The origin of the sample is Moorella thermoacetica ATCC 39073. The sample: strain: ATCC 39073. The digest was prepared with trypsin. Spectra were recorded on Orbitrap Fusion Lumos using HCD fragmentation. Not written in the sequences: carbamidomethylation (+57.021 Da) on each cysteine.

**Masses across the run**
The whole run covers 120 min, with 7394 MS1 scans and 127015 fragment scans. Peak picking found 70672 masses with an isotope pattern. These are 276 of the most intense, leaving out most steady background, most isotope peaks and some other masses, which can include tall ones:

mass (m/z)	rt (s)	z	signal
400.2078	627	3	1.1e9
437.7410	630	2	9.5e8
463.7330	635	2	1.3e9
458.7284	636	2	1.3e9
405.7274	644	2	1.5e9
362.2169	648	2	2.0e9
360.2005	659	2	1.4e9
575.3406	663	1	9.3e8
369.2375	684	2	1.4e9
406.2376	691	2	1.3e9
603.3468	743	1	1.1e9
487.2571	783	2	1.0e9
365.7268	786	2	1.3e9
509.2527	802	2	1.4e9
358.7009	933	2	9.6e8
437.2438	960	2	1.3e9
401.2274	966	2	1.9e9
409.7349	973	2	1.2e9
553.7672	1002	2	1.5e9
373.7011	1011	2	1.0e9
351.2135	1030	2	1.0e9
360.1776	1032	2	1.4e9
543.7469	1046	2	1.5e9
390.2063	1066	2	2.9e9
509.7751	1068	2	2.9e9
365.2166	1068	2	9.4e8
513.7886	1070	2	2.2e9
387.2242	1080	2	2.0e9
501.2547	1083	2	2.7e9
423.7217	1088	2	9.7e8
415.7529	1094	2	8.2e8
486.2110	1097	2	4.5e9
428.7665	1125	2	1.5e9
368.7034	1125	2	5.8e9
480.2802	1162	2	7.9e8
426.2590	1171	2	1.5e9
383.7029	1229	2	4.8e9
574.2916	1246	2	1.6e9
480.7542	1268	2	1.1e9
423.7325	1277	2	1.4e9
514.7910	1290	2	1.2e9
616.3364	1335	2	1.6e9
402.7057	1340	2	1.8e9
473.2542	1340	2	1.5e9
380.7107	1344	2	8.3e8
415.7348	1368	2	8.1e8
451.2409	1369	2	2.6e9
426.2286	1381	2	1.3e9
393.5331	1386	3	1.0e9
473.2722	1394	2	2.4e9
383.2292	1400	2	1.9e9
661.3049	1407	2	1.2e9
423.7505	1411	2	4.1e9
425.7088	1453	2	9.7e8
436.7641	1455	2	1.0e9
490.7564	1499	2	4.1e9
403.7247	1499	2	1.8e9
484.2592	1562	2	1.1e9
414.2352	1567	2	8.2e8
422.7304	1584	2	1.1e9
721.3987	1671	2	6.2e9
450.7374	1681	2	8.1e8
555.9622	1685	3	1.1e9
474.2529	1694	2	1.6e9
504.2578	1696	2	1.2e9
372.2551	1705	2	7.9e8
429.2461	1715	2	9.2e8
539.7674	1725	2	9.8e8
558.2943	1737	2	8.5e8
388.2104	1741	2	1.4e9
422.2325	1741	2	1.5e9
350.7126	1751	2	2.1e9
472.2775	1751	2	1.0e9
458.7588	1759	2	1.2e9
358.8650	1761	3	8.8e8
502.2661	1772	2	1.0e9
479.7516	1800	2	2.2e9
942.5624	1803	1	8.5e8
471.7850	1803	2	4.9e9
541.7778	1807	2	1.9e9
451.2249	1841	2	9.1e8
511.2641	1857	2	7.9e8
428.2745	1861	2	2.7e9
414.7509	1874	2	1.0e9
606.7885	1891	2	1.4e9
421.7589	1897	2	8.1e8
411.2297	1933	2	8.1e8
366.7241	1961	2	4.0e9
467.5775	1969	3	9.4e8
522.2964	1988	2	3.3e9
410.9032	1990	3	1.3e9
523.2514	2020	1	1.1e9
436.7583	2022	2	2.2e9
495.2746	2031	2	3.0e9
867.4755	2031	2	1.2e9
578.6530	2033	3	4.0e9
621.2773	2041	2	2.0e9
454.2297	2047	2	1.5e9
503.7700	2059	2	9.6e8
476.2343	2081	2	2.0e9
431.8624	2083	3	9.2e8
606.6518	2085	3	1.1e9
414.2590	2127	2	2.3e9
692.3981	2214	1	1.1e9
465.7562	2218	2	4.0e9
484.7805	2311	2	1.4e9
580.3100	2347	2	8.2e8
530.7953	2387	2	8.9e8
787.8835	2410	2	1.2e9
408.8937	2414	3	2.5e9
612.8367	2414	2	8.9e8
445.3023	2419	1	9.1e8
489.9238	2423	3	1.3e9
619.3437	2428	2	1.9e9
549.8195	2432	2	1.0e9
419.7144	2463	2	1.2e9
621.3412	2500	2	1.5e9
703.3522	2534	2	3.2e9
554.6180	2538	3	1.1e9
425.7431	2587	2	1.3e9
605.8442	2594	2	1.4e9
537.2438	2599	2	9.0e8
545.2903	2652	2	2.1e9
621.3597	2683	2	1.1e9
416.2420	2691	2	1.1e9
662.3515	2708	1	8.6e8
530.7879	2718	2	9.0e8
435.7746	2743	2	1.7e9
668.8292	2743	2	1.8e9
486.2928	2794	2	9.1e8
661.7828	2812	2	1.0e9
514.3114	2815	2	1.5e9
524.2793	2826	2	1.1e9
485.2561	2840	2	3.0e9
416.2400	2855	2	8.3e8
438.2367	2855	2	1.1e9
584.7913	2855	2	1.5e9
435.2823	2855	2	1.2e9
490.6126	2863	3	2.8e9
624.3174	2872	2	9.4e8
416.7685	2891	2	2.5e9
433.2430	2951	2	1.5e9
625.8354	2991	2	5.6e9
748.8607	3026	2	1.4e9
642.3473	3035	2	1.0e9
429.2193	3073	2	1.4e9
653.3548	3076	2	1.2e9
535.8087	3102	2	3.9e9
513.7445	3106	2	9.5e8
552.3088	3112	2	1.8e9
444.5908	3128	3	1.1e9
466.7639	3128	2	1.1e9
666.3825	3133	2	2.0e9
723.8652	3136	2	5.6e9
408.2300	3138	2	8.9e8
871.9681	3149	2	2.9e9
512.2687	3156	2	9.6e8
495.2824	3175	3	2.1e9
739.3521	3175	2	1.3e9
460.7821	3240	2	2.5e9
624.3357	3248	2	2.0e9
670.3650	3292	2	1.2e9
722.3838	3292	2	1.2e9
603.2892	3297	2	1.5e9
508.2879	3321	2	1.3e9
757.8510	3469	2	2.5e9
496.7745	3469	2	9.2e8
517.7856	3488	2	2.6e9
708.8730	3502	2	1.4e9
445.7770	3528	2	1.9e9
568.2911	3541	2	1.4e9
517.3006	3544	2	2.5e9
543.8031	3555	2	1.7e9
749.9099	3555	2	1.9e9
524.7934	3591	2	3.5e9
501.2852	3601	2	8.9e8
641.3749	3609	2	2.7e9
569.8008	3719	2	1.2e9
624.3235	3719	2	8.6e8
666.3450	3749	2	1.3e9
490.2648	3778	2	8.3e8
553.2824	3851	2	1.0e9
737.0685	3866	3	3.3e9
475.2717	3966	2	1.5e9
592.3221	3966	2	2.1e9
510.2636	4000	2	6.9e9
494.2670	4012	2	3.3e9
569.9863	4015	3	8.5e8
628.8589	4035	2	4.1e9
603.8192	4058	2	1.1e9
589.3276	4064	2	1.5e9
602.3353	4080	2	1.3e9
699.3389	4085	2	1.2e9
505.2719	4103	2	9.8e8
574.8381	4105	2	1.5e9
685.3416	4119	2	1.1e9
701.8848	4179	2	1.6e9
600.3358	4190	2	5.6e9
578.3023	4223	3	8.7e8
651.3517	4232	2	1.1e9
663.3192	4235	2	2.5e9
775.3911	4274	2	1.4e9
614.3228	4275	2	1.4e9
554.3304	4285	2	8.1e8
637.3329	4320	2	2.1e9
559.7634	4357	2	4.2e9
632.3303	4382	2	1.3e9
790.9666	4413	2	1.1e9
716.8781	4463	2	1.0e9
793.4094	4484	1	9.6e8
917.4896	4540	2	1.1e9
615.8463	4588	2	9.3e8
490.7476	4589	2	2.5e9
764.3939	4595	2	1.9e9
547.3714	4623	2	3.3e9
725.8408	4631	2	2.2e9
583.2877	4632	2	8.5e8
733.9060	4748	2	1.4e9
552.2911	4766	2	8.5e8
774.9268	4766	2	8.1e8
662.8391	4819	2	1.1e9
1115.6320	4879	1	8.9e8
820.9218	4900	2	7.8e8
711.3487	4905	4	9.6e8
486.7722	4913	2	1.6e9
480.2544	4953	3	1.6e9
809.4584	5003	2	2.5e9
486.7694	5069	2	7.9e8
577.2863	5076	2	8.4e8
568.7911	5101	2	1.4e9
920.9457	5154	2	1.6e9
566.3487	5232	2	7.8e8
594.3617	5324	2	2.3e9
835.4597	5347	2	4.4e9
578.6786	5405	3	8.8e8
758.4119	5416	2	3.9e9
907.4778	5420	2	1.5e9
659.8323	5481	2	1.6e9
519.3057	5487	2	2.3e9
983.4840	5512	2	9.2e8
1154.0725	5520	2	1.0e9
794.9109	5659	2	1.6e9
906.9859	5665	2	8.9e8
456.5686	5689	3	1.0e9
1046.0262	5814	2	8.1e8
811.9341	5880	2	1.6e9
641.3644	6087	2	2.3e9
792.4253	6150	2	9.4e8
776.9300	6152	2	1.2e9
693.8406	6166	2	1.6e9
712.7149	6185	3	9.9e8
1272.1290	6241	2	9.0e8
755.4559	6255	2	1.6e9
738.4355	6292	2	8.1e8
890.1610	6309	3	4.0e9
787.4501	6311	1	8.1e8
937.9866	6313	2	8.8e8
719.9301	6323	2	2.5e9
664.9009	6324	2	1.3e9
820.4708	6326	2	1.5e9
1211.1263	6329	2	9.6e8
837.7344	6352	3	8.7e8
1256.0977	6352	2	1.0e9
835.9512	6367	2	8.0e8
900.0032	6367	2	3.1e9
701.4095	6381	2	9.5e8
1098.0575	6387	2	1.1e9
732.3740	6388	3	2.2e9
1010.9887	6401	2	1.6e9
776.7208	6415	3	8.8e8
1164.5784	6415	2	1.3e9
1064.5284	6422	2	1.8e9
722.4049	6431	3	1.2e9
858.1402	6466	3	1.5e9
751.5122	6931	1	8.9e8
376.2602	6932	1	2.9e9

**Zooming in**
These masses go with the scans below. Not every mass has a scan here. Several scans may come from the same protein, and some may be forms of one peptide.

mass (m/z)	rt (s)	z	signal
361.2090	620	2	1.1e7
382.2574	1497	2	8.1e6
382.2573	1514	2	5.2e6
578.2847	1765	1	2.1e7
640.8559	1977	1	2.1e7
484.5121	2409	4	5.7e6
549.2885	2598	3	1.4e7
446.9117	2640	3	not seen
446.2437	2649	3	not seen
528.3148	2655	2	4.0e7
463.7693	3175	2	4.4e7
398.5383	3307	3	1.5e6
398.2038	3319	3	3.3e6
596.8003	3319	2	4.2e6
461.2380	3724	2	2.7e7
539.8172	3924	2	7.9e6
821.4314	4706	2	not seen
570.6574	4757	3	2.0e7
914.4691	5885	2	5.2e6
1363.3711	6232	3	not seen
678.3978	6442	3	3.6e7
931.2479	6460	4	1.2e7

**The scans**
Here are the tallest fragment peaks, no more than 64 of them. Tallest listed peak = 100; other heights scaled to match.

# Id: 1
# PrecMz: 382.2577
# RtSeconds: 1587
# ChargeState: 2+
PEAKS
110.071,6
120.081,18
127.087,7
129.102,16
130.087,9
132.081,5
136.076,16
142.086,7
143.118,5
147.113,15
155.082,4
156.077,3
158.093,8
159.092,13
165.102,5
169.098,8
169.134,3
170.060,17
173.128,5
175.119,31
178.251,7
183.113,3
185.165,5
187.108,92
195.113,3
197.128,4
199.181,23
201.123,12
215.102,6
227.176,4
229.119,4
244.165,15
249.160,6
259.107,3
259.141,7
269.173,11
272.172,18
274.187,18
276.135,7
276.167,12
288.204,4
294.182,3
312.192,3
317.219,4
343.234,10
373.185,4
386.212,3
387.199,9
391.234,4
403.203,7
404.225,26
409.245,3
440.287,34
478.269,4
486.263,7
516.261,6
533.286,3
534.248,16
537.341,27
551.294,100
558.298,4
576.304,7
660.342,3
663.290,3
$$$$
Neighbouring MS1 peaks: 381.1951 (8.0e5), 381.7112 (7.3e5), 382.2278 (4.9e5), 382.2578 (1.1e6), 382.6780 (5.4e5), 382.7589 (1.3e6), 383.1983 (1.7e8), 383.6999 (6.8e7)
Top hit: LLPPPVK
Conf.: tentative
Interpreted peaks:
| m/z | ion |
|---|---|
| 147.113 | y1 |
| 343.234 | y3 |
| 440.287 | y4 |
| 537.341 | y5 |
| 269.173 | y5 2+ |
| 227.176 | b2 |
| 129.102 | y1-H2O |
| 130.087 | y1-NH3 |
| 199.181 | a2 |

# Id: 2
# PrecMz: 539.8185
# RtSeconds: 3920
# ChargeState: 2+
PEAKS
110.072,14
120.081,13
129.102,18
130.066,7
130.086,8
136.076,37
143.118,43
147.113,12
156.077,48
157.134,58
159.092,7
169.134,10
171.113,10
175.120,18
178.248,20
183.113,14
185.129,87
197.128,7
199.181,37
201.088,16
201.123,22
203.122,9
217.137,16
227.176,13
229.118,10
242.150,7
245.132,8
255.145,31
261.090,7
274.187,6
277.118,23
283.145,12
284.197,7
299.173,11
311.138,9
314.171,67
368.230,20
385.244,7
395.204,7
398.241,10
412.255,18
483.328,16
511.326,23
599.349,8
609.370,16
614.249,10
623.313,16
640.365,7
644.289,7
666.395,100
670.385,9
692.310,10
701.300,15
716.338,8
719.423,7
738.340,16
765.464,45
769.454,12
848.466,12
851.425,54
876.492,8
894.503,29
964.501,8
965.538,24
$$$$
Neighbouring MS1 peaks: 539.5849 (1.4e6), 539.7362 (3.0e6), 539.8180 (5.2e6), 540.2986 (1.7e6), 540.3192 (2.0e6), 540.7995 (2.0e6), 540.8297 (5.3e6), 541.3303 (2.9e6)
Top hit: LAEVGAGLLVH
Conf.: confident
Interpreted peaks:
| m/z | ion |
|---|---|
| 156.077 | y1 |
| 255.145 | y2 |
| 368.230 | y3 |
| 609.370 | y6 |
| 666.395 | y7 |
| 765.464 | y8 |
| 894.503 | y9 |
| 965.538 | y10 |
| 185.129 | b2 |
| 314.171 | b3 |
| 876.492 | y9-H2O |
| 157.134 | a2 |
| 143.118 | internal GL-CO |
| 171.113 | internal GL |
| 199.181 | internal LL-CO |
| 201.088 | internal AE |
| 201.123 | internal EV-CO |
| 227.176 | internal LL |
| 229.118 | internal EV |
| 242.150 | internal AGL |
| 284.197 | internal GLL |
| 299.173 | internal GAGL |
| 110.072 | H immonium |

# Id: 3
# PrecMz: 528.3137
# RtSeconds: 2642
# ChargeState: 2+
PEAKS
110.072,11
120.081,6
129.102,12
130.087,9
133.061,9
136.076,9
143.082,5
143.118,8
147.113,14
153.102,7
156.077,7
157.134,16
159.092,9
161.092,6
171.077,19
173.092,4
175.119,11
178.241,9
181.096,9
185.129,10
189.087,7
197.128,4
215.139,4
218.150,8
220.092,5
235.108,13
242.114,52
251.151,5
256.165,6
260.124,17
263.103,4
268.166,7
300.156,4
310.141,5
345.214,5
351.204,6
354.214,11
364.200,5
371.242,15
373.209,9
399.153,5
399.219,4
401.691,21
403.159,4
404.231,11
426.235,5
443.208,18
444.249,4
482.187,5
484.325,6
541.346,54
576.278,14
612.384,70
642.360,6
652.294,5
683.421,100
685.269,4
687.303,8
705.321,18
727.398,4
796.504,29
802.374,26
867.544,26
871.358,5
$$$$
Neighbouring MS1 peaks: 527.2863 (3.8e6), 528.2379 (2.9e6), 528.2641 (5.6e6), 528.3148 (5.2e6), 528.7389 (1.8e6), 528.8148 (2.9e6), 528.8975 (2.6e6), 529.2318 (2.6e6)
Top hit: STALAAGLPVR
Conf.: confident
Interpreted peaks:
| m/z | ion |
|---|---|
| 175.119 | y1 |
| 371.242 | y3 |
| 484.325 | y4 |
| 541.346 | y5 |
| 612.384 | y6 |
| 683.421 | y7 |
| 796.504 | y8 |
| 867.544 | y9 |
| 189.087 | b2 |
| 260.124 | b3 |
| 373.209 | b4 |
| 444.249 | b5 |
| 354.214 | y3-NH3 |
| 171.077 | b2-H2O |
| 242.114 | b3-H2O |
| 426.235 | b5-H2O |
| 161.092 | a2 |
| 345.214 | a4 |
| 143.082 | internal AA |
| 157.134 | internal AL-CO |
| 173.092 | internal TA |
| 185.129 | internal AL |
| 197.128 | internal PV |
| 256.165 | internal ALA |
| 268.166 | internal GLP |

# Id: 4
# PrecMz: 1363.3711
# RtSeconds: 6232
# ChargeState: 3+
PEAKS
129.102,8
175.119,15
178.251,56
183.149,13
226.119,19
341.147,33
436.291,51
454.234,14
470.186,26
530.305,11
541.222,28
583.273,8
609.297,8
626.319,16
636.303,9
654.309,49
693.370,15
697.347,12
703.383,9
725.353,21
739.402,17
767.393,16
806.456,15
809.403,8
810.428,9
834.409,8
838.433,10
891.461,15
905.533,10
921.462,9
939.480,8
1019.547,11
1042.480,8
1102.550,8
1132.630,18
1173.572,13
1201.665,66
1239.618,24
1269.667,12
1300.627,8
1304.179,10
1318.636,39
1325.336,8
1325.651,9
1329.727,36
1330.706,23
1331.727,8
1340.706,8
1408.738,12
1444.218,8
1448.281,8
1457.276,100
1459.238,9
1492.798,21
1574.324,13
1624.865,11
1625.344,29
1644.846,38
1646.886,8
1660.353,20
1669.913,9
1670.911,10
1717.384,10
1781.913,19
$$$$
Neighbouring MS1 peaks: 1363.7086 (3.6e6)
Top hit: LPQDEALATYAPPLKPEEEVIHWEQPAQVIYNQIR with an M+2 precursor
Conf.: confident
Interpreted peaks:
| m/z | ion |
|---|---|
| 175.119 | y1 |
| 530.305 | y4 |
| 693.370 | y5 |
| 806.456 | y6 |
| 905.533 | y7 |
| 1201.665 | y10 |
| 1329.727 | y11 |
| 1644.846 | y13 |
| 1781.913 | y14 |
| 891.461 | y14 2+ |
| 1239.618 | y20 2+ |
| 1408.738 | y23 2+ |
| 1457.276 | y24 2+ |
| 1492.798 | y25 2+ |
| 1574.324 | y26 2+ |
| 1624.865 | y27 2+ |
| 1660.353 | y28 2+ |
| 454.234 | b4 |
| 583.273 | b5 |
| 654.309 | b6 |
| 767.393 | b7 |
| 838.433 | b8 |
| 939.480 | b9 |
| 1102.550 | b10 |
| 1173.572 | b11 |
| 1448.281 | y24-H2O 2+ |
| 636.303 | b6-H2O |
| 921.462 | b9-H2O |
| 183.149 | a2 |
| 626.319 | a6 |
| 739.402 | a7 |
| 226.119 | internal PQ |
| 341.147 | internal PQD |
| 436.291 | internal PPLK |
| 470.186 | internal PQDE |
| 541.222 | internal PQDEA |

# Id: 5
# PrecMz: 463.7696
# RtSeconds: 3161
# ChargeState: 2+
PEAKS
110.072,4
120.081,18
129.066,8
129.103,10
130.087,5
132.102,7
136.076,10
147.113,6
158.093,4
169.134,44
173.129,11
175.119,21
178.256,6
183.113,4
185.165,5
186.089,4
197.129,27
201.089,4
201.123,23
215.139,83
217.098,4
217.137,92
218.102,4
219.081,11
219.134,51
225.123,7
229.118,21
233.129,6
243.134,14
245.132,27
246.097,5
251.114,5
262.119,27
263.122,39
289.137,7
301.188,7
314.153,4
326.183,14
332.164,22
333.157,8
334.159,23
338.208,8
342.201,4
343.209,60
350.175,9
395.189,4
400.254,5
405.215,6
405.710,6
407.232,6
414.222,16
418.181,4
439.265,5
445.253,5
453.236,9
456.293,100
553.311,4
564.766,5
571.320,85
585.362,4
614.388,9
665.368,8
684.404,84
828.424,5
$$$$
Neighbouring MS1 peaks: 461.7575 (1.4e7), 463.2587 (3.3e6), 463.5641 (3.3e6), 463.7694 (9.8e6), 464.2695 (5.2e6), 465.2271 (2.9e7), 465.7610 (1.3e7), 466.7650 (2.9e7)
Top hit: EILDLPAR
Conf.: confident
Interpreted peaks:
| m/z | ion |
|---|---|
| 175.119 | y1 |
| 343.209 | y3 |
| 456.293 | y4 |
| 571.320 | y5 |
| 684.404 | y6 |
| 243.134 | b2 |
| 158.093 | y1-NH3 |
| 326.183 | y3-NH3 |
| 439.265 | y4-NH3 |
| 553.311 | y5-H2O |
| 225.123 | b2-H2O |
| 338.208 | b3-H2O |
| 453.236 | b4-H2O |
| 215.139 | a2 |
| 201.123 | internal LD-CO |
| 229.118 | internal LD |
| 342.201 | internal ILD |

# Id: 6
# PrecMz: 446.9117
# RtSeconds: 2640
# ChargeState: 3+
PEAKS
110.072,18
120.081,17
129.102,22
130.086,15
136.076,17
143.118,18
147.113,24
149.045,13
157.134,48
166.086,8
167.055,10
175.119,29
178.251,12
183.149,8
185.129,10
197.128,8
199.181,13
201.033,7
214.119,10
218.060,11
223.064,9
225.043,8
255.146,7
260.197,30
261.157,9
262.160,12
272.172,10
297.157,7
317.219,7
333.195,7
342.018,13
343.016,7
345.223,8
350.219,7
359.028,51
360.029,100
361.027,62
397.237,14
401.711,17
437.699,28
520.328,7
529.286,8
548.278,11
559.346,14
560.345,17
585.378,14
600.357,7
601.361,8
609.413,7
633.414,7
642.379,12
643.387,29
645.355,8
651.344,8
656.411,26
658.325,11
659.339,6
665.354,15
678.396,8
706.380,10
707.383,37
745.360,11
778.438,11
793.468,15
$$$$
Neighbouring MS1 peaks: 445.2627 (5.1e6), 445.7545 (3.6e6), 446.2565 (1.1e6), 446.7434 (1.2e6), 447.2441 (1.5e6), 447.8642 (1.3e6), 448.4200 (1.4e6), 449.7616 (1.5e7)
Top hit: GCVNLHASLLPR with an M+2 precursor
Conf.: confident
Interpreted peaks:
| m/z | ion |
|---|---|
| 175.119 | y1 |
| 272.172 | y2 |
| 585.378 | y5 |
| 656.411 | y6 |
| 793.468 | y7 |
| 397.237 | y7 2+ |
| 218.060 | b2 |
| 255.146 | y2-NH3 |
| 110.072 | H immonium |

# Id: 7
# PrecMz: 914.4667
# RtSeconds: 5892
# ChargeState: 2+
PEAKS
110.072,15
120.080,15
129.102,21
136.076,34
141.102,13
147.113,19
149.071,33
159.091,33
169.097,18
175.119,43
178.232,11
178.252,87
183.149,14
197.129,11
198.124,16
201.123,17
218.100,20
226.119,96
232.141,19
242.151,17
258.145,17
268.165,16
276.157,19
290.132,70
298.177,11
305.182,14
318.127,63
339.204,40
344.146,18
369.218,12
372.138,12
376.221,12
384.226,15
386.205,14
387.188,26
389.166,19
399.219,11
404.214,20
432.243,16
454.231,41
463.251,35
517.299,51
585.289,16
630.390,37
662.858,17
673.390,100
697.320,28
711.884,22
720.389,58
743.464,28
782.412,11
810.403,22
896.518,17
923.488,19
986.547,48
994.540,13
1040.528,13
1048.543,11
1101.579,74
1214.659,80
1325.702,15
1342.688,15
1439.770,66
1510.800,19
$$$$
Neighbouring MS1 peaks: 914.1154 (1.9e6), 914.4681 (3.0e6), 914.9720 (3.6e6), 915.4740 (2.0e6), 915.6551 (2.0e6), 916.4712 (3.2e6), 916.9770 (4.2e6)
Top hit: WMAPQLDAGDIILQEK
Conf.: confident
Interpreted peaks:
| m/z | ion |
|---|---|
| 147.113 | y1 |
| 276.157 | y2 |
| 404.214 | y3 |
| 517.299 | y4 |
| 630.390 | y5 |
| 743.464 | y6 |
| 986.547 | y9 |
| 1101.579 | y10 |
| 1214.659 | y11 |
| 1439.770 | y13 |
| 720.389 | y13 2+ |
| 1510.800 | y14 |
| 318.127 | b2 |
| 389.166 | b3 |
| 129.102 | y1-H2O |
| 258.145 | y2-H2O |
| 386.205 | y3-H2O |
| 387.188 | y3-NH3 |
| 1325.702 | y12-NH3 |
| 662.858 | y12-H2O 2+ |
| 711.884 | y13-NH3 2+ |
| 290.132 | a2 |
| 141.102 | internal AP-CO |
| 169.097 | internal AP |
| 198.124 | internal PQ-CO |
| 226.119 | internal PQ |
| 242.151 | internal QL |
| 339.204 | internal PQL |
| 454.231 | internal PQLD |
| 159.091 | W immonium |

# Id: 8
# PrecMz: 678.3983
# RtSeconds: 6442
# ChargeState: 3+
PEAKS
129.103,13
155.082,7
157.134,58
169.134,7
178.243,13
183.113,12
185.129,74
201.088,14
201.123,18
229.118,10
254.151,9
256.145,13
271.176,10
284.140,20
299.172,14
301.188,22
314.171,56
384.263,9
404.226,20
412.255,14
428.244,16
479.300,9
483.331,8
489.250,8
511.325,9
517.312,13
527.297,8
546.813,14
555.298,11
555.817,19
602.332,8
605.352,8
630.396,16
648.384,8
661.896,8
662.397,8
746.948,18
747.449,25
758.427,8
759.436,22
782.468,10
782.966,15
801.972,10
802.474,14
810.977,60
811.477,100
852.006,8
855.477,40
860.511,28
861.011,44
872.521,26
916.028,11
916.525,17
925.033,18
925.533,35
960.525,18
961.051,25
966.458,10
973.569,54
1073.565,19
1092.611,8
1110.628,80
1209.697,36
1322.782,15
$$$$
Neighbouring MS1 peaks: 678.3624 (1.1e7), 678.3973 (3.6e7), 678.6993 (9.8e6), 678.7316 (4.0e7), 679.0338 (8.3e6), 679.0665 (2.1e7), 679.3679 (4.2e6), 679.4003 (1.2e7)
Compared with scan 2, this peptide measures about 954.55 Da heavier. Shared peaks include scan 2's b2 and b3. Shifted by that mass: that scan's y1 to 1110.628 (y10 here), y2 to 1209.697 (y11 here), y3 to 1322.782 (y12 here).
Top hit: LAEVGAGLLVHTLELIAASR
Conf.: confident
Interpreted peaks:
| m/z | ion |
|---|---|
| 404.226 | y4 |
| 517.312 | y5 |
| 630.396 | y6 |
| 759.436 | y7 |
| 872.521 | y8 |
| 973.569 | y9 |
| 1110.628 | y10 |
| 555.817 | y10 2+ |
| 1209.697 | y11 |
| 605.352 | y11 2+ |
| 1322.782 | y12 |
| 661.896 | y12 2+ |
| 746.948 | y14 2+ |
| 782.468 | y15 2+ |
| 810.977 | y16 2+ |
| 860.511 | y17 2+ |
| 925.033 | y18 2+ |
| 185.129 | b2 |
| 314.171 | b3 |
| 1092.611 | y10-H2O |
| 546.813 | y10-H2O 2+ |
| 801.972 | y16-H2O 2+ |
| 852.006 | y17-NH3 2+ |
| 916.028 | y18-H2O 2+ |
| 916.525 | y18-NH3 2+ |
| 157.134 | a2 |
| 201.088 | internal AE |
| 201.123 | internal EV-CO |
| 229.118 | internal EV |
| 299.172 | internal GAGL |
| 662.397 | y12 2+ isotope |
| 747.449 | y14 2+ isotope |
| 782.966 | y15 2+ isotope |
| 802.474 | y16-H2O 2+ isotope |
| 811.477 | y16 2+ isotope |
| 861.011 | y17 2+ isotope |
| 925.533 | y18 2+ isotope |

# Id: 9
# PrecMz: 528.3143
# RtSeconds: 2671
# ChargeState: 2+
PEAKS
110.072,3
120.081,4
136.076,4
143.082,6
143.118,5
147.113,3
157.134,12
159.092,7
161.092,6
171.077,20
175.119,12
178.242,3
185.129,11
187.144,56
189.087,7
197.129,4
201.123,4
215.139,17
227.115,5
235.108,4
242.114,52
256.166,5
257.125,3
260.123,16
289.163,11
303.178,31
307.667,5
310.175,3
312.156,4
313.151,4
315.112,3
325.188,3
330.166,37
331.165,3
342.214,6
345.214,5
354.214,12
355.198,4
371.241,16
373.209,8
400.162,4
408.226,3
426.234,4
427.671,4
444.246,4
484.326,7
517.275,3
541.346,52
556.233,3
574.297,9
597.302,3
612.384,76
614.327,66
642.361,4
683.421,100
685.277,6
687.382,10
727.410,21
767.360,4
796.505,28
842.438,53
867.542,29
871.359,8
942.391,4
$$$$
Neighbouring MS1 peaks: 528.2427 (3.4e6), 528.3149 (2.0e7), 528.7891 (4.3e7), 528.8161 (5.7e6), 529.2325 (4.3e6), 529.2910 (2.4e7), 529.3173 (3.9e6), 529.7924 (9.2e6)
Same precursor as scan 3 and at about the same time. Recurring here: that scan's y1, y3, y4, y5, y6, y7, y8 and y9.
Top hit: STALAAGLPVR
Conf.: confident
Interpreted peaks:
| m/z | ion |
|---|---|
| 175.119 | y1 |
| 371.241 | y3 |
| 484.326 | y4 |
| 541.346 | y5 |
| 612.384 | y6 |
| 683.421 | y7 |
| 342.214 | y7 2+ |
| 796.505 | y8 |
| 867.542 | y9 |
| 189.087 | b2 |
| 260.123 | b3 |
| 373.209 | b4 |
| 444.246 | b5 |
| 354.214 | y3-NH3 |
| 171.077 | b2-H2O |
| 242.114 | b3-H2O |
| 355.198 | b4-H2O |
| 426.234 | b5-H2O |
| 161.092 | a2 |
| 345.214 | a4 |
| 143.082 | internal AA |
| 157.134 | internal AL-CO |
| 185.129 | internal AL |
| 197.129 | internal PV |
| 256.166 | internal ALA |
Looks chimeric with: TLDLPVDQR (2+, m/z 528.79): b2 215.139, y2 303.178, b3 330.166, y4 517.275, y5 614.327, y6 727.410, y7 842.438

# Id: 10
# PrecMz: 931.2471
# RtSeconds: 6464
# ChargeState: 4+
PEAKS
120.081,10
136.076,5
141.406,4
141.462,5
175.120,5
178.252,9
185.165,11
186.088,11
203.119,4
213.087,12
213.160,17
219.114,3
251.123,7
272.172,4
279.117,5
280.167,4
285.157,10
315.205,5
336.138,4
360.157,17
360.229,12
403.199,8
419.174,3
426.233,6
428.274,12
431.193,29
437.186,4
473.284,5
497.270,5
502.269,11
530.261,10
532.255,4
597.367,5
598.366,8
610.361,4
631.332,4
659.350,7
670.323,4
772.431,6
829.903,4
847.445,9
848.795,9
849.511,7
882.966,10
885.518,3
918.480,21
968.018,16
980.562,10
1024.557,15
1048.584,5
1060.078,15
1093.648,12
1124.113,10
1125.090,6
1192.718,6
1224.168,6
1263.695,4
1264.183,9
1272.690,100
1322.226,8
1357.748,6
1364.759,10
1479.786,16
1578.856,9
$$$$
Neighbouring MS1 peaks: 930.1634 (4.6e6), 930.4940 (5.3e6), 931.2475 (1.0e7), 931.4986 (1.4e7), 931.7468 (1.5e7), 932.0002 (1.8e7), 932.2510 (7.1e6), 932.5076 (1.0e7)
Top hit: LVFMGTPDFAVPSLQALVAAGHEFAAVITQPDRPR
Conf.: fairly confident
Interpreted peaks:
| m/z | ion |
|---|---|
| 175.120 | y1 |
| 272.172 | y2 |
| 428.274 | y3 |
| 847.445 | y15 2+ |
| 882.966 | y16 2+ |
| 918.480 | y17 2+ |
| 968.018 | y18 2+ |
| 1024.557 | y19 2+ |
| 1060.078 | y20 2+ |
| 1124.113 | y21 2+ |
| 1224.168 | y23 2+ |
| 1272.690 | y24 2+ |
| 848.795 | y24 3+ |
| 1322.226 | y25 2+ |
| 1357.748 | y26 2+ |
| 213.160 | b2 |
| 360.229 | b3 |
| 426.233 | y7-H2O 2+ |
| 1263.695 | y24-H2O 2+ |
| 1264.183 | y24-NH3 2+ |
| 1479.786 | y28-H2O 2+ |
| 631.332 | b6-H2O |
| 185.165 | a2 |
| 213.087 | internal PD |
| 219.114 | internal FA |
| 251.123 | internal FM-CO |
| 279.117 | internal FM |
| 336.138 | internal FMG |
| 360.157 | internal PDF |
| 431.193 | internal PDFA |
| 437.186 | internal FMGT |
| 497.270 | internal PSLQA |
| 530.261 | internal PDFAV |
| 610.361 | internal PSLQAL |
| 120.081 | F immonium |
Looks chimeric with: GQVVDGDVIMTILALYR (2+, m/z 932.00): b2 186.088, b3 285.157, y8 980.562, y9 1093.648, y10 1192.718, y12 1364.759, y14 1578.856

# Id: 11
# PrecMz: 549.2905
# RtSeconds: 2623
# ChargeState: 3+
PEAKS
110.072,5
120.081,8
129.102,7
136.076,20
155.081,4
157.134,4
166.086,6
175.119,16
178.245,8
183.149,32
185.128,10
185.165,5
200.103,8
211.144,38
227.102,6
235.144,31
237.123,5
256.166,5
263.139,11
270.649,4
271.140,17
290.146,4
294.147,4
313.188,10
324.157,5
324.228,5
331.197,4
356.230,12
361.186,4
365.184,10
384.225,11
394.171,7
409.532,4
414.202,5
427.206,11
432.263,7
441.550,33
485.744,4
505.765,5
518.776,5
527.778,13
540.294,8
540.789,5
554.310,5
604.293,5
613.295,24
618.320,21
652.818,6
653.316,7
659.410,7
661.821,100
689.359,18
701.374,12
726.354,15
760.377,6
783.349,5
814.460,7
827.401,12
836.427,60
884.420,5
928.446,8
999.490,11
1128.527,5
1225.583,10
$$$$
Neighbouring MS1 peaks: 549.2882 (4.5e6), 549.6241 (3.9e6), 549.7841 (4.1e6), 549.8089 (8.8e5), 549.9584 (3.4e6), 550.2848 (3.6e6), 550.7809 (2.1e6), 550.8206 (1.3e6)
Top hit: LPIPPEATTGEIHDR
Conf.: confident
Interpreted peaks:
| m/z | ion |
|---|---|
| 175.119 | y1 |
| 290.146 | y2 |
| 427.206 | y3 |
| 540.294 | y4 |
| 270.649 | y4 2+ |
| 726.354 | y6 |
| 827.401 | y7 |
| 414.202 | y7 2+ |
| 928.446 | y8 |
| 999.490 | y9 |
| 1128.527 | y10 |
| 1225.583 | y11 |
| 613.295 | y11 2+ |
| 661.821 | y12 2+ |
| 441.550 | y12 3+ |
| 211.144 | b2 |
| 324.228 | b3 |
| 604.293 | y11-H2O 2+ |
| 652.818 | y12-H2O 2+ |
| 183.149 | a2 |
| 227.102 | internal PE |
| 324.157 | internal PPE |
| 110.072 | H immonium |
| 653.316 | y12-H2O 2+ isotope |

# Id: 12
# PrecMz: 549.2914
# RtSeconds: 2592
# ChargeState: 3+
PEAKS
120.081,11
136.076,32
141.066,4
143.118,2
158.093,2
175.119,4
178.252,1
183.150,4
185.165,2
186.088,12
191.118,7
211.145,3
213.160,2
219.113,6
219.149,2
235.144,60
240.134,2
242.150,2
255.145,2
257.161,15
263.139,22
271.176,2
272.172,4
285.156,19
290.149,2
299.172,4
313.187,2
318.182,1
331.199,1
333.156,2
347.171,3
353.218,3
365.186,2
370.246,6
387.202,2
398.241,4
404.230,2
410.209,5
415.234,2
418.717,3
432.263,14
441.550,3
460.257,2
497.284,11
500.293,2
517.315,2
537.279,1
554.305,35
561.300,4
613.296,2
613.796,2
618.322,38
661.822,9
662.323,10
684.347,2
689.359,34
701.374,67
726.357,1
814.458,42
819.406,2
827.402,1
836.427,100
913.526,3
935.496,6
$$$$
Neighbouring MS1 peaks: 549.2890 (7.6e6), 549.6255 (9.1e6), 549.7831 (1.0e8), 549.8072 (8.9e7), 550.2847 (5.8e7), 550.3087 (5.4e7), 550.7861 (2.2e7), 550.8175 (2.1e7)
Same precursor as scan 11. Recurring here: that scan's b2, y1, y2, y6, y7, y11 2+, y12 2+ and y12 3+.
Top hit: LPIPPEATTGEIHDR
Conf.: fairly confident
Interpreted peaks:
| m/z | ion |
|---|---|
| 175.119 | y1 |
| 290.149 | y2 |
| 726.357 | y6 |
| 827.402 | y7 |
| 613.296 | y11 2+ |
| 661.822 | y12 2+ |
| 441.550 | y12 3+ |
| 211.145 | b2 |
| 158.093 | y1-NH3 |
| 183.150 | a2 |
| 613.796 | y11 2+ isotope |
| 662.323 | y12 2+ isotope |
Looks chimeric with: GGAVIFGPQPR (2+, m/z 549.81): b3 186.088, y2 272.172, b4 285.156, b5 398.241, y4 497.284, y5 554.305, y6 701.374, y7 814.458, y8 913.526

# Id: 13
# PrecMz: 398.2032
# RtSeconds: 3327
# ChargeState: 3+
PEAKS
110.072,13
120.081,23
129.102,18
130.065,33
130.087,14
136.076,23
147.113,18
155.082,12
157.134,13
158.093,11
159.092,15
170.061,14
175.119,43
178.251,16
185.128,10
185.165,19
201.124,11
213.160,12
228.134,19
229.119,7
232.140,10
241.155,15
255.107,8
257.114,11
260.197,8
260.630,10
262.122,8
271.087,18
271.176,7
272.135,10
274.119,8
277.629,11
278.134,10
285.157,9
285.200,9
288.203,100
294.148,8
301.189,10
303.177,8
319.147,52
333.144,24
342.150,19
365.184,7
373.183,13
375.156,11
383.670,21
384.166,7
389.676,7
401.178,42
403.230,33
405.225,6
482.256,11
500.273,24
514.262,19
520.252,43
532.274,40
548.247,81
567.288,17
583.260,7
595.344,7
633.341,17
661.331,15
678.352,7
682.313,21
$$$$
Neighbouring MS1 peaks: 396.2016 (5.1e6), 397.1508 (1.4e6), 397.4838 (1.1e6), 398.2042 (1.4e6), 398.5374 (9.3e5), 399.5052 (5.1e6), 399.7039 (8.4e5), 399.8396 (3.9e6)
Top hit: DREFLEDLR
Conf.: confident
Interpreted peaks:
| m/z | ion |
|---|---|
| 175.119 | y1 |
| 288.203 | y2 |
| 403.230 | y3 |
| 532.274 | y4 |
| 272.135 | b2 |
| 401.178 | b3 |
| 548.247 | b4 |
| 661.331 | b5 |
| 158.093 | y1-NH3 |
| 271.176 | y2-NH3 |
| 514.262 | y4-H2O |
| 255.107 | b2-NH3 |
| 373.183 | a3 |
| 520.252 | a4 |
| 120.081 | F immonium |

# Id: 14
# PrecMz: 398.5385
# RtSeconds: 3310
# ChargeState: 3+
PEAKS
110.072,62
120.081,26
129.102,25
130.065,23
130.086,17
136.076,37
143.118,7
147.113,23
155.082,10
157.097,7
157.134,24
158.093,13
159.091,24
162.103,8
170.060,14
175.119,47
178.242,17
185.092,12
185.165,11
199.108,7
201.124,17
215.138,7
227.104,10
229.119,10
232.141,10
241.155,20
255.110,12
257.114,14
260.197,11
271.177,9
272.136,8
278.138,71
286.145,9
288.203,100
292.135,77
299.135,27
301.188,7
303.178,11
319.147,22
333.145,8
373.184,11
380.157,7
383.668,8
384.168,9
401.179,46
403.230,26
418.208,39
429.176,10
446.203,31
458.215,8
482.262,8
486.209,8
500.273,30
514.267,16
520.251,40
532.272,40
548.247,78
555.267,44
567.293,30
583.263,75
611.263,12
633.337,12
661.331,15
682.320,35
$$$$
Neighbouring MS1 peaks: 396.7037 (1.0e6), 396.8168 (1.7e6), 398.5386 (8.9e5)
Top hit: DREFLEDLR with an M+1 precursor
Conf.: confident
Interpreted peaks:
| m/z | ion |
|---|---|
| 175.119 | y1 |
| 288.203 | y2 |
| 403.230 | y3 |
| 532.272 | y4 |
| 272.136 | b2 |
| 401.179 | b3 |
| 548.247 | b4 |
| 661.331 | b5 |
| 158.093 | y1-NH3 |
| 271.177 | y2-NH3 |
| 514.267 | y4-H2O |
| 255.110 | b2-NH3 |
| 373.184 | a3 |
| 520.251 | a4 |
| 633.337 | a5 |
| 120.081 | F immonium |

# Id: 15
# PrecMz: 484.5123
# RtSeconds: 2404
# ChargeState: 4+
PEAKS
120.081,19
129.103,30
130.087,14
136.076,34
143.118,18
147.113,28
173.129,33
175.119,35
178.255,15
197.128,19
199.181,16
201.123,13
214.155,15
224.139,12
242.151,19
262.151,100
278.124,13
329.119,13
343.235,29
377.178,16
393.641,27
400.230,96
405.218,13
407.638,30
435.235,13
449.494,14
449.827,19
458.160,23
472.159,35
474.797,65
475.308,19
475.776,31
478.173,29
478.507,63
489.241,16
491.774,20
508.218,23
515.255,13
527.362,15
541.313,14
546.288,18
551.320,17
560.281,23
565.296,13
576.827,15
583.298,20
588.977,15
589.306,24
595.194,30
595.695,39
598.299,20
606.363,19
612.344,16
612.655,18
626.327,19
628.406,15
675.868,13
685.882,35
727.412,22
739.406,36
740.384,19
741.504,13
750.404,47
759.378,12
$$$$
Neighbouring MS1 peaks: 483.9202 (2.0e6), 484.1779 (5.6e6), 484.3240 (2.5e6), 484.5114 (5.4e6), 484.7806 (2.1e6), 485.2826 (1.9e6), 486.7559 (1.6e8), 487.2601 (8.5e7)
Top hit: VAAGHEFAAVITQPDRPR
Conf.: confident
Interpreted peaks:
| m/z | ion |
|---|---|
| 175.119 | y1 |
| 435.235 | y7 2+ |
| 491.774 | y8 2+ |
| 541.313 | y9 2+ |
| 576.827 | y10 2+ |
| 612.344 | y11 2+ |
| 685.882 | y12 2+ |
| 750.404 | y13 2+ |
| 546.288 | y14 3+ |
| 565.296 | y15 3+ |
| 588.977 | y16 3+ |
| 612.655 | y17 3+ |
| 242.151 | b3 |
| 224.139 | b3-H2O |
| 143.118 | a2 |
| 214.155 | a3 |
| 120.081 | F immonium |
| 589.306 | y16 3+ isotope |

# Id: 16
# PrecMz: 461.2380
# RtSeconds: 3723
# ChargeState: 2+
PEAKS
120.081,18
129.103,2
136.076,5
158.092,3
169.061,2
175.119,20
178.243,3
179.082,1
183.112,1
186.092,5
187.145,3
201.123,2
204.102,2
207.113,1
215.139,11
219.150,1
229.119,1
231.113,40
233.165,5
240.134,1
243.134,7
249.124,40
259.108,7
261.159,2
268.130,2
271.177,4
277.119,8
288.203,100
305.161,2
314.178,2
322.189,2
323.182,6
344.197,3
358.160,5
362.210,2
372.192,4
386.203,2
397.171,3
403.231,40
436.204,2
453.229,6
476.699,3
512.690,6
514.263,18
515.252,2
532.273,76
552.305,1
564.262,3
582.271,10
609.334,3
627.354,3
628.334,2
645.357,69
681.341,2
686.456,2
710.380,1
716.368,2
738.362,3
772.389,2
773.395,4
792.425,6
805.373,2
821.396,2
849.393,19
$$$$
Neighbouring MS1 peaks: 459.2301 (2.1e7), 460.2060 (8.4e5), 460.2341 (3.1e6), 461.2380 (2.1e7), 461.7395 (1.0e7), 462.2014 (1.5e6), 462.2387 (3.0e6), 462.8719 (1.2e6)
Relative to scan 13, the neutral mass is about 271.13 Da lighter. Shared peaks include scan 13's y1, y2, y3 and y4. Shifted by that mass: scan 13's b4 to 277.119 (b2 here).
Top hit: EFLEDLR
Conf.: confident
Interpreted peaks:
| m/z | ion |
|---|---|
| 175.119 | y1 |
| 288.203 | y2 |
| 403.231 | y3 |
| 532.273 | y4 |
| 645.357 | y5 |
| 323.182 | y5 2+ |
| 792.425 | y6 |
| 277.119 | b2 |
| 158.092 | y1-NH3 |
| 271.177 | y2-NH3 |
| 386.203 | y3-NH3 |
| 514.263 | y4-H2O |
| 515.252 | y4-NH3 |
| 628.334 | y5-NH3 |
| 314.178 | y5-H2O 2+ |
| 259.108 | b2-H2O |
| 372.192 | b3-H2O |
| 249.124 | a2 |
| 362.210 | a3 |
| 201.123 | internal DL-CO |
| 215.139 | internal LE-CO |
| 229.119 | internal DL |
| 233.165 | internal FL-CO |
| 243.134 | internal LE |
| 261.159 | internal FL |
| 358.160 | internal LED |
| 120.081 | F immonium |

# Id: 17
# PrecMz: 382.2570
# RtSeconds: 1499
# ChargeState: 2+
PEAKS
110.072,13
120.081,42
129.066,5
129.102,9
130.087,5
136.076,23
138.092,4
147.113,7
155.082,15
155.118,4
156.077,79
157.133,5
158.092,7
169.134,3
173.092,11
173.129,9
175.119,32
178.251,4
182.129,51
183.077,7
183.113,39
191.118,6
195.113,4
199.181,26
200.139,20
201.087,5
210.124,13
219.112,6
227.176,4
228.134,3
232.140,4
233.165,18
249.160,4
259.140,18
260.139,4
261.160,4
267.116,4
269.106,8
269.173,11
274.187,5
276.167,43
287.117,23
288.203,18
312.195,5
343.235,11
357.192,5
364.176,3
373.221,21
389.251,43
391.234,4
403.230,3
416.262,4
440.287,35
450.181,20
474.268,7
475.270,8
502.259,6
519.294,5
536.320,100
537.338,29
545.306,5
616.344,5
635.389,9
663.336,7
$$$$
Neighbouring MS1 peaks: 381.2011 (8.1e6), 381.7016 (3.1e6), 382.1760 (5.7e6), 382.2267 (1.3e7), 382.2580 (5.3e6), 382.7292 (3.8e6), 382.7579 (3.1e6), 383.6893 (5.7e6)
Top hit: LLPPPVK
Conf.: tentative
Interpreted peaks:
| m/z | ion |
|---|---|
| 147.113 | y1 |
| 343.235 | y3 |
| 440.287 | y4 |
| 537.338 | y5 |
| 269.173 | y5 2+ |
| 227.176 | b2 |
| 129.102 | y1-H2O |
| 130.087 | y1-NH3 |
| 199.181 | a2 |

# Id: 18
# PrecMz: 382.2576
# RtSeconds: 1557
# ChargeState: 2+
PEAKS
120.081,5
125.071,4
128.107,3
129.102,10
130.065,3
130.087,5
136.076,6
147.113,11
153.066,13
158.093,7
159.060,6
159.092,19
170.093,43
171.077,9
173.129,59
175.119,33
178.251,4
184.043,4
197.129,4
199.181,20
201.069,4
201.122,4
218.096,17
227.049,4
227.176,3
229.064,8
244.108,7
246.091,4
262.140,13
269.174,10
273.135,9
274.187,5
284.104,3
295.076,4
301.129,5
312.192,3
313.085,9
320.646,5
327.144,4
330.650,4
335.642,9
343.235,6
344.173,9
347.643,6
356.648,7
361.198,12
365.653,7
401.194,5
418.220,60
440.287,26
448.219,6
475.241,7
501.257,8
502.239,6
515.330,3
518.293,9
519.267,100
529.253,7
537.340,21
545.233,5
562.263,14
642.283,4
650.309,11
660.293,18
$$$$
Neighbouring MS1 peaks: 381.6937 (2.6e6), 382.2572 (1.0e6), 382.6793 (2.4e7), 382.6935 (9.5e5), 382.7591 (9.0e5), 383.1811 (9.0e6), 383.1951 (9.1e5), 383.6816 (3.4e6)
Top hit: LLPPPVK
Conf.: tentative
Interpreted peaks:
| m/z | ion |
|---|---|
| 147.113 | y1 |
| 343.235 | y3 |
| 440.287 | y4 |
| 537.340 | y5 |
| 269.174 | y5 2+ |
| 227.176 | b2 |
| 129.102 | y1-H2O |
| 130.087 | y1-NH3 |
| 199.181 | a2 |

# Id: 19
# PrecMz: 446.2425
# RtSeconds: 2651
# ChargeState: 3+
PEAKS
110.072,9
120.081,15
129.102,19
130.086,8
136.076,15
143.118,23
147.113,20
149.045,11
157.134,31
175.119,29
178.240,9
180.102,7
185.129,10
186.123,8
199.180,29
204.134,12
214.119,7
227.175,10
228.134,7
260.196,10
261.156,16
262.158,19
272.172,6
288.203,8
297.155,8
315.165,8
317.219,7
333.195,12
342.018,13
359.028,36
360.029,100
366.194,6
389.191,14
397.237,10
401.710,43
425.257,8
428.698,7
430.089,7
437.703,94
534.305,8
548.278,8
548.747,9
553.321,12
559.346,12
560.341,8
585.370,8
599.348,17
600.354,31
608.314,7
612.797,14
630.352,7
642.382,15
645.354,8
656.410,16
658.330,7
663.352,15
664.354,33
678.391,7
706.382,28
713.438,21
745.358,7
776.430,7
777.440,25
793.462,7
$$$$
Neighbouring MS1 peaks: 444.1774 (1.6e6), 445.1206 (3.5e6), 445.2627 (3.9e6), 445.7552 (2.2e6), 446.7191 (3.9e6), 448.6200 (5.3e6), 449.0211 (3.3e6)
Top hit: GCVNLHASLLPR
Conf.: fairly confident
Interpreted peaks:
| m/z | ion |
|---|---|
| 175.119 | y1 |
| 272.172 | y2 |
| 585.370 | y5 |
| 656.410 | y6 |
| 793.462 | y7 |
| 397.237 | y7 2+ |
| 560.341 | y10 2+ |
| 110.072 | H immonium |

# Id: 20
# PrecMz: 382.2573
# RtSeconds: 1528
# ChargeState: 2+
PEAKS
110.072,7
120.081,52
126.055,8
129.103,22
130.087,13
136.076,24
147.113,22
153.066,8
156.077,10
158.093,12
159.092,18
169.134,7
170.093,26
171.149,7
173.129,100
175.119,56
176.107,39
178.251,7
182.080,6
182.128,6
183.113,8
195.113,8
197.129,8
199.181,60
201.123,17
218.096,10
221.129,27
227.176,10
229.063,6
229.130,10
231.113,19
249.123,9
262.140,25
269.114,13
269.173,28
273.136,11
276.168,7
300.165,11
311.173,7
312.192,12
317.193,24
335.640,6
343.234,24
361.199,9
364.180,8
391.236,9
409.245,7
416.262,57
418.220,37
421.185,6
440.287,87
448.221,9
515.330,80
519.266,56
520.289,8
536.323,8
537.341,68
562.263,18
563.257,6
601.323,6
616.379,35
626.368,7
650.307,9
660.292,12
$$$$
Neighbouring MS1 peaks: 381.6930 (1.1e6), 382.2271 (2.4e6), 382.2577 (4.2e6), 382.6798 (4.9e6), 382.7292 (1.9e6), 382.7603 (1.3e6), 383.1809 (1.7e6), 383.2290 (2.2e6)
Top hit: LLPPPVK
Conf.: tentative
Interpreted peaks:
| m/z | ion |
|---|---|
| 147.113 | y1 |
| 343.234 | y3 |
| 440.287 | y4 |
| 537.341 | y5 |
| 269.173 | y5 2+ |
| 227.176 | b2 |
| 129.103 | y1-H2O |
| 130.087 | y1-NH3 |
| 199.181 | a2 |
| 391.236 | internal PPPV |
Looks chimeric with: FTVVAAR (2+, m/z 382.23): y1 175.119, b2 249.123, y3 317.193, y4 416.262, y5 515.330, y6 616.379

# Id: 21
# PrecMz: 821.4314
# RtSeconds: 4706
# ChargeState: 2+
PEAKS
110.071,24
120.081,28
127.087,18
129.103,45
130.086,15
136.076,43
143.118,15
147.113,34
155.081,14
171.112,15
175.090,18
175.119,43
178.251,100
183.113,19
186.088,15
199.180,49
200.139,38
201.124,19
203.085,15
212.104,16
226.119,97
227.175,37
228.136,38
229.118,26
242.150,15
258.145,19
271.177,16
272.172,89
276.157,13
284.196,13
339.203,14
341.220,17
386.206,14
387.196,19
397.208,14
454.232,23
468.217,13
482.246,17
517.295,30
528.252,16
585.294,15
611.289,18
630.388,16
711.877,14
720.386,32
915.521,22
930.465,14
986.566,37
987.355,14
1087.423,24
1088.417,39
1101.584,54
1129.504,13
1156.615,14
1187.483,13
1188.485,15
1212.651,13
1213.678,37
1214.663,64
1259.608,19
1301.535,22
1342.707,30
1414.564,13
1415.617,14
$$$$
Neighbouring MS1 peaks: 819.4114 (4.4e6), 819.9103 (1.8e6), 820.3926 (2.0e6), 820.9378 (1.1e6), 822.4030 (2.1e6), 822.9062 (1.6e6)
Against scan 7, this peptide measures about 186.07 Da lighter. Shared peaks include that scan's y1, y2, y4, y5, y9, y10, y11 and y13 2+.
Top hit: MAPQLDAGDIILQEK
Conf.: confident
Interpreted peaks:
| m/z | ion |
|---|---|
| 147.113 | y1 |
| 276.157 | y2 |
| 517.295 | y4 |
| 630.388 | y5 |
| 915.521 | y8 |
| 986.566 | y9 |
| 1101.584 | y10 |
| 1214.663 | y11 |
| 1342.707 | y12 |
| 720.386 | y13 2+ |
| 203.085 | b2 |
| 129.103 | y1-H2O |
| 130.086 | y1-NH3 |
| 258.145 | y2-H2O |
| 386.206 | y3-H2O |
| 711.877 | y13-NH3 2+ |
| 175.090 | a2 |
| 339.203 | internal PQL |
| 454.232 | internal PQLD |

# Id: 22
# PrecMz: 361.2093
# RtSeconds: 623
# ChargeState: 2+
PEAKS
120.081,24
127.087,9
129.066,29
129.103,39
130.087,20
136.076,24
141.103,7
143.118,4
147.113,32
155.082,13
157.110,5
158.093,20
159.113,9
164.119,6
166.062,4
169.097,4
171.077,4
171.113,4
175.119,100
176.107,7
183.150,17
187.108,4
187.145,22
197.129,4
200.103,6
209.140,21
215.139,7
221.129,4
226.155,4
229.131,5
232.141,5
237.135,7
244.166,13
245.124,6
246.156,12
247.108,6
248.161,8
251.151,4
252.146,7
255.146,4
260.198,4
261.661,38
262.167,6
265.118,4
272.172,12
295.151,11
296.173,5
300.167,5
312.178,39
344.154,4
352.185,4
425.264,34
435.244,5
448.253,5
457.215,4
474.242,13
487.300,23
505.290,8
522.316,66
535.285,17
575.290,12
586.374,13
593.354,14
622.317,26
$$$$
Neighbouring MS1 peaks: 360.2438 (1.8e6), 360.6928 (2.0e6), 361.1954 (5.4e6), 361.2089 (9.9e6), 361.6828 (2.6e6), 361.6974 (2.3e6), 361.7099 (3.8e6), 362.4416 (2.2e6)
Top hit: GAAPIHR
Conf.: leaning
Interpreted peaks:
| m/z | ion |
|---|---|
| 175.119 | y1 |
| 312.178 | y2 |
| 425.264 | y3 |
| 522.316 | y4 |
| 261.661 | y4 2+ |
| 593.354 | y5 |
| 129.066 | b2 |
| 200.103 | b3 |
| 157.110 | y1-H2O |
| 158.093 | y1-NH3 |
| 295.151 | y2-NH3 |
| 505.290 | y4-NH3 |
| 141.103 | internal AP-CO |
| 169.097 | internal AP |
| 251.151 | internal IH |

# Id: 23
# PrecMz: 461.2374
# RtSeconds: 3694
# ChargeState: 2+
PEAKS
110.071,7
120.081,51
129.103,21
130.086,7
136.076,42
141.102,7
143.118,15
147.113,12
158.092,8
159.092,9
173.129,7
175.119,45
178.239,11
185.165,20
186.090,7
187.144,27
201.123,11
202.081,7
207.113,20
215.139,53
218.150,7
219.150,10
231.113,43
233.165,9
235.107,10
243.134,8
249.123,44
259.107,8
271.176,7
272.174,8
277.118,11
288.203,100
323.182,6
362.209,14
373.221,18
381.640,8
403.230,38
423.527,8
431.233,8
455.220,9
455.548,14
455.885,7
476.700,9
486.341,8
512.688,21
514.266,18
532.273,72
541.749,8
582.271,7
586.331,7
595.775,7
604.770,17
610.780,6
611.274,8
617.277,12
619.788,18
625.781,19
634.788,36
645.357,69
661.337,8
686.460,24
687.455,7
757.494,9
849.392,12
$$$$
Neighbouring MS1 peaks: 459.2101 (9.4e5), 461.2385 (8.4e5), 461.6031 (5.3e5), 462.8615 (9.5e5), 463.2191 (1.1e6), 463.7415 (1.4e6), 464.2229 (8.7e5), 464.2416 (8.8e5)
The same precursor as scan 16 and at about the same time. Shared peaks include that scan's b2, y1, y2, y3, y4, y5 and y5 2+.
Top hit: EFLEDLR
Conf.: confident
Interpreted peaks:
| m/z | ion |
|---|---|
| 175.119 | y1 |
| 288.203 | y2 |
| 403.230 | y3 |
| 532.273 | y4 |
| 645.357 | y5 |
| 323.182 | y5 2+ |
| 277.118 | b2 |
| 158.092 | y1-NH3 |
| 271.176 | y2-NH3 |
| 514.266 | y4-H2O |
| 259.107 | b2-H2O |
| 249.123 | a2 |
| 362.209 | a3 |
| 215.139 | internal LE-CO |
| 243.134 | internal LE |
| 120.081 | F immonium |

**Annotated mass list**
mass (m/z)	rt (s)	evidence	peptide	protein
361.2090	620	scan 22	GAAPIHR (uncertain)	fmt, if the peptide is right
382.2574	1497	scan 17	LLPPPVK (uncertain)	fmt, if the peptide is right
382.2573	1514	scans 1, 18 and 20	LLPPPVK (uncertain)	fmt, if the peptide is right
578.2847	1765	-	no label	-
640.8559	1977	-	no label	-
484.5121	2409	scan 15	VAAGHEFAAVITQPDRPR	fmt
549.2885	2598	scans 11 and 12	LPIPPEATTGEIHDR	fmt
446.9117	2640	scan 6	GCVNLHASLLPR with an M+2 precursor	fmt
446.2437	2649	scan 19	GCVNLHASLLPR	fmt
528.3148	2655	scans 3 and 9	STALAAGLPVR	fmt
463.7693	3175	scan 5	EILDLPAR	fmt
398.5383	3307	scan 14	DREFLEDLR with an M+1 precursor	fmt
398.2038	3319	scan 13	DREFLEDLR	fmt
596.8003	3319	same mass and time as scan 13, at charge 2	DREFLEDLR	fmt
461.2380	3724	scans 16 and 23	EFLEDLR	fmt
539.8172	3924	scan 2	LAEVGAGLLVH	fmt
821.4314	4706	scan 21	MAPQLDAGDIILQEK	fmt
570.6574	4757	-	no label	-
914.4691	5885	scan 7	WMAPQLDAGDIILQEK	fmt
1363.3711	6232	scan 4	LPQDEALATYAPPLKPEEEVIHWEQPAQVIYNQIR with an M+2 precursor	fmt
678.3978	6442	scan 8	LAEVGAGLLVHTLELIAASR	fmt
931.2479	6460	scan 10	LVFMGTPDFAVPSLQALVAAGHEFAAVITQPDRPR	fmt

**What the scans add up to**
- Scans 2, 3, 4, 5, 6, 7, 8, 9, 10, 11, 12, 13, 14, 15, 16, 19, 21 and 23: 13 peptides of Methionyl-tRNA formyltransferase (fmt, Q2RK24). These scans cover residues 3-37, 50-60, 67-75, 94-113, 137-187 and 191-225 of its 311 residues. Scans 1, 17, 18, 20 and 22 may belong here too.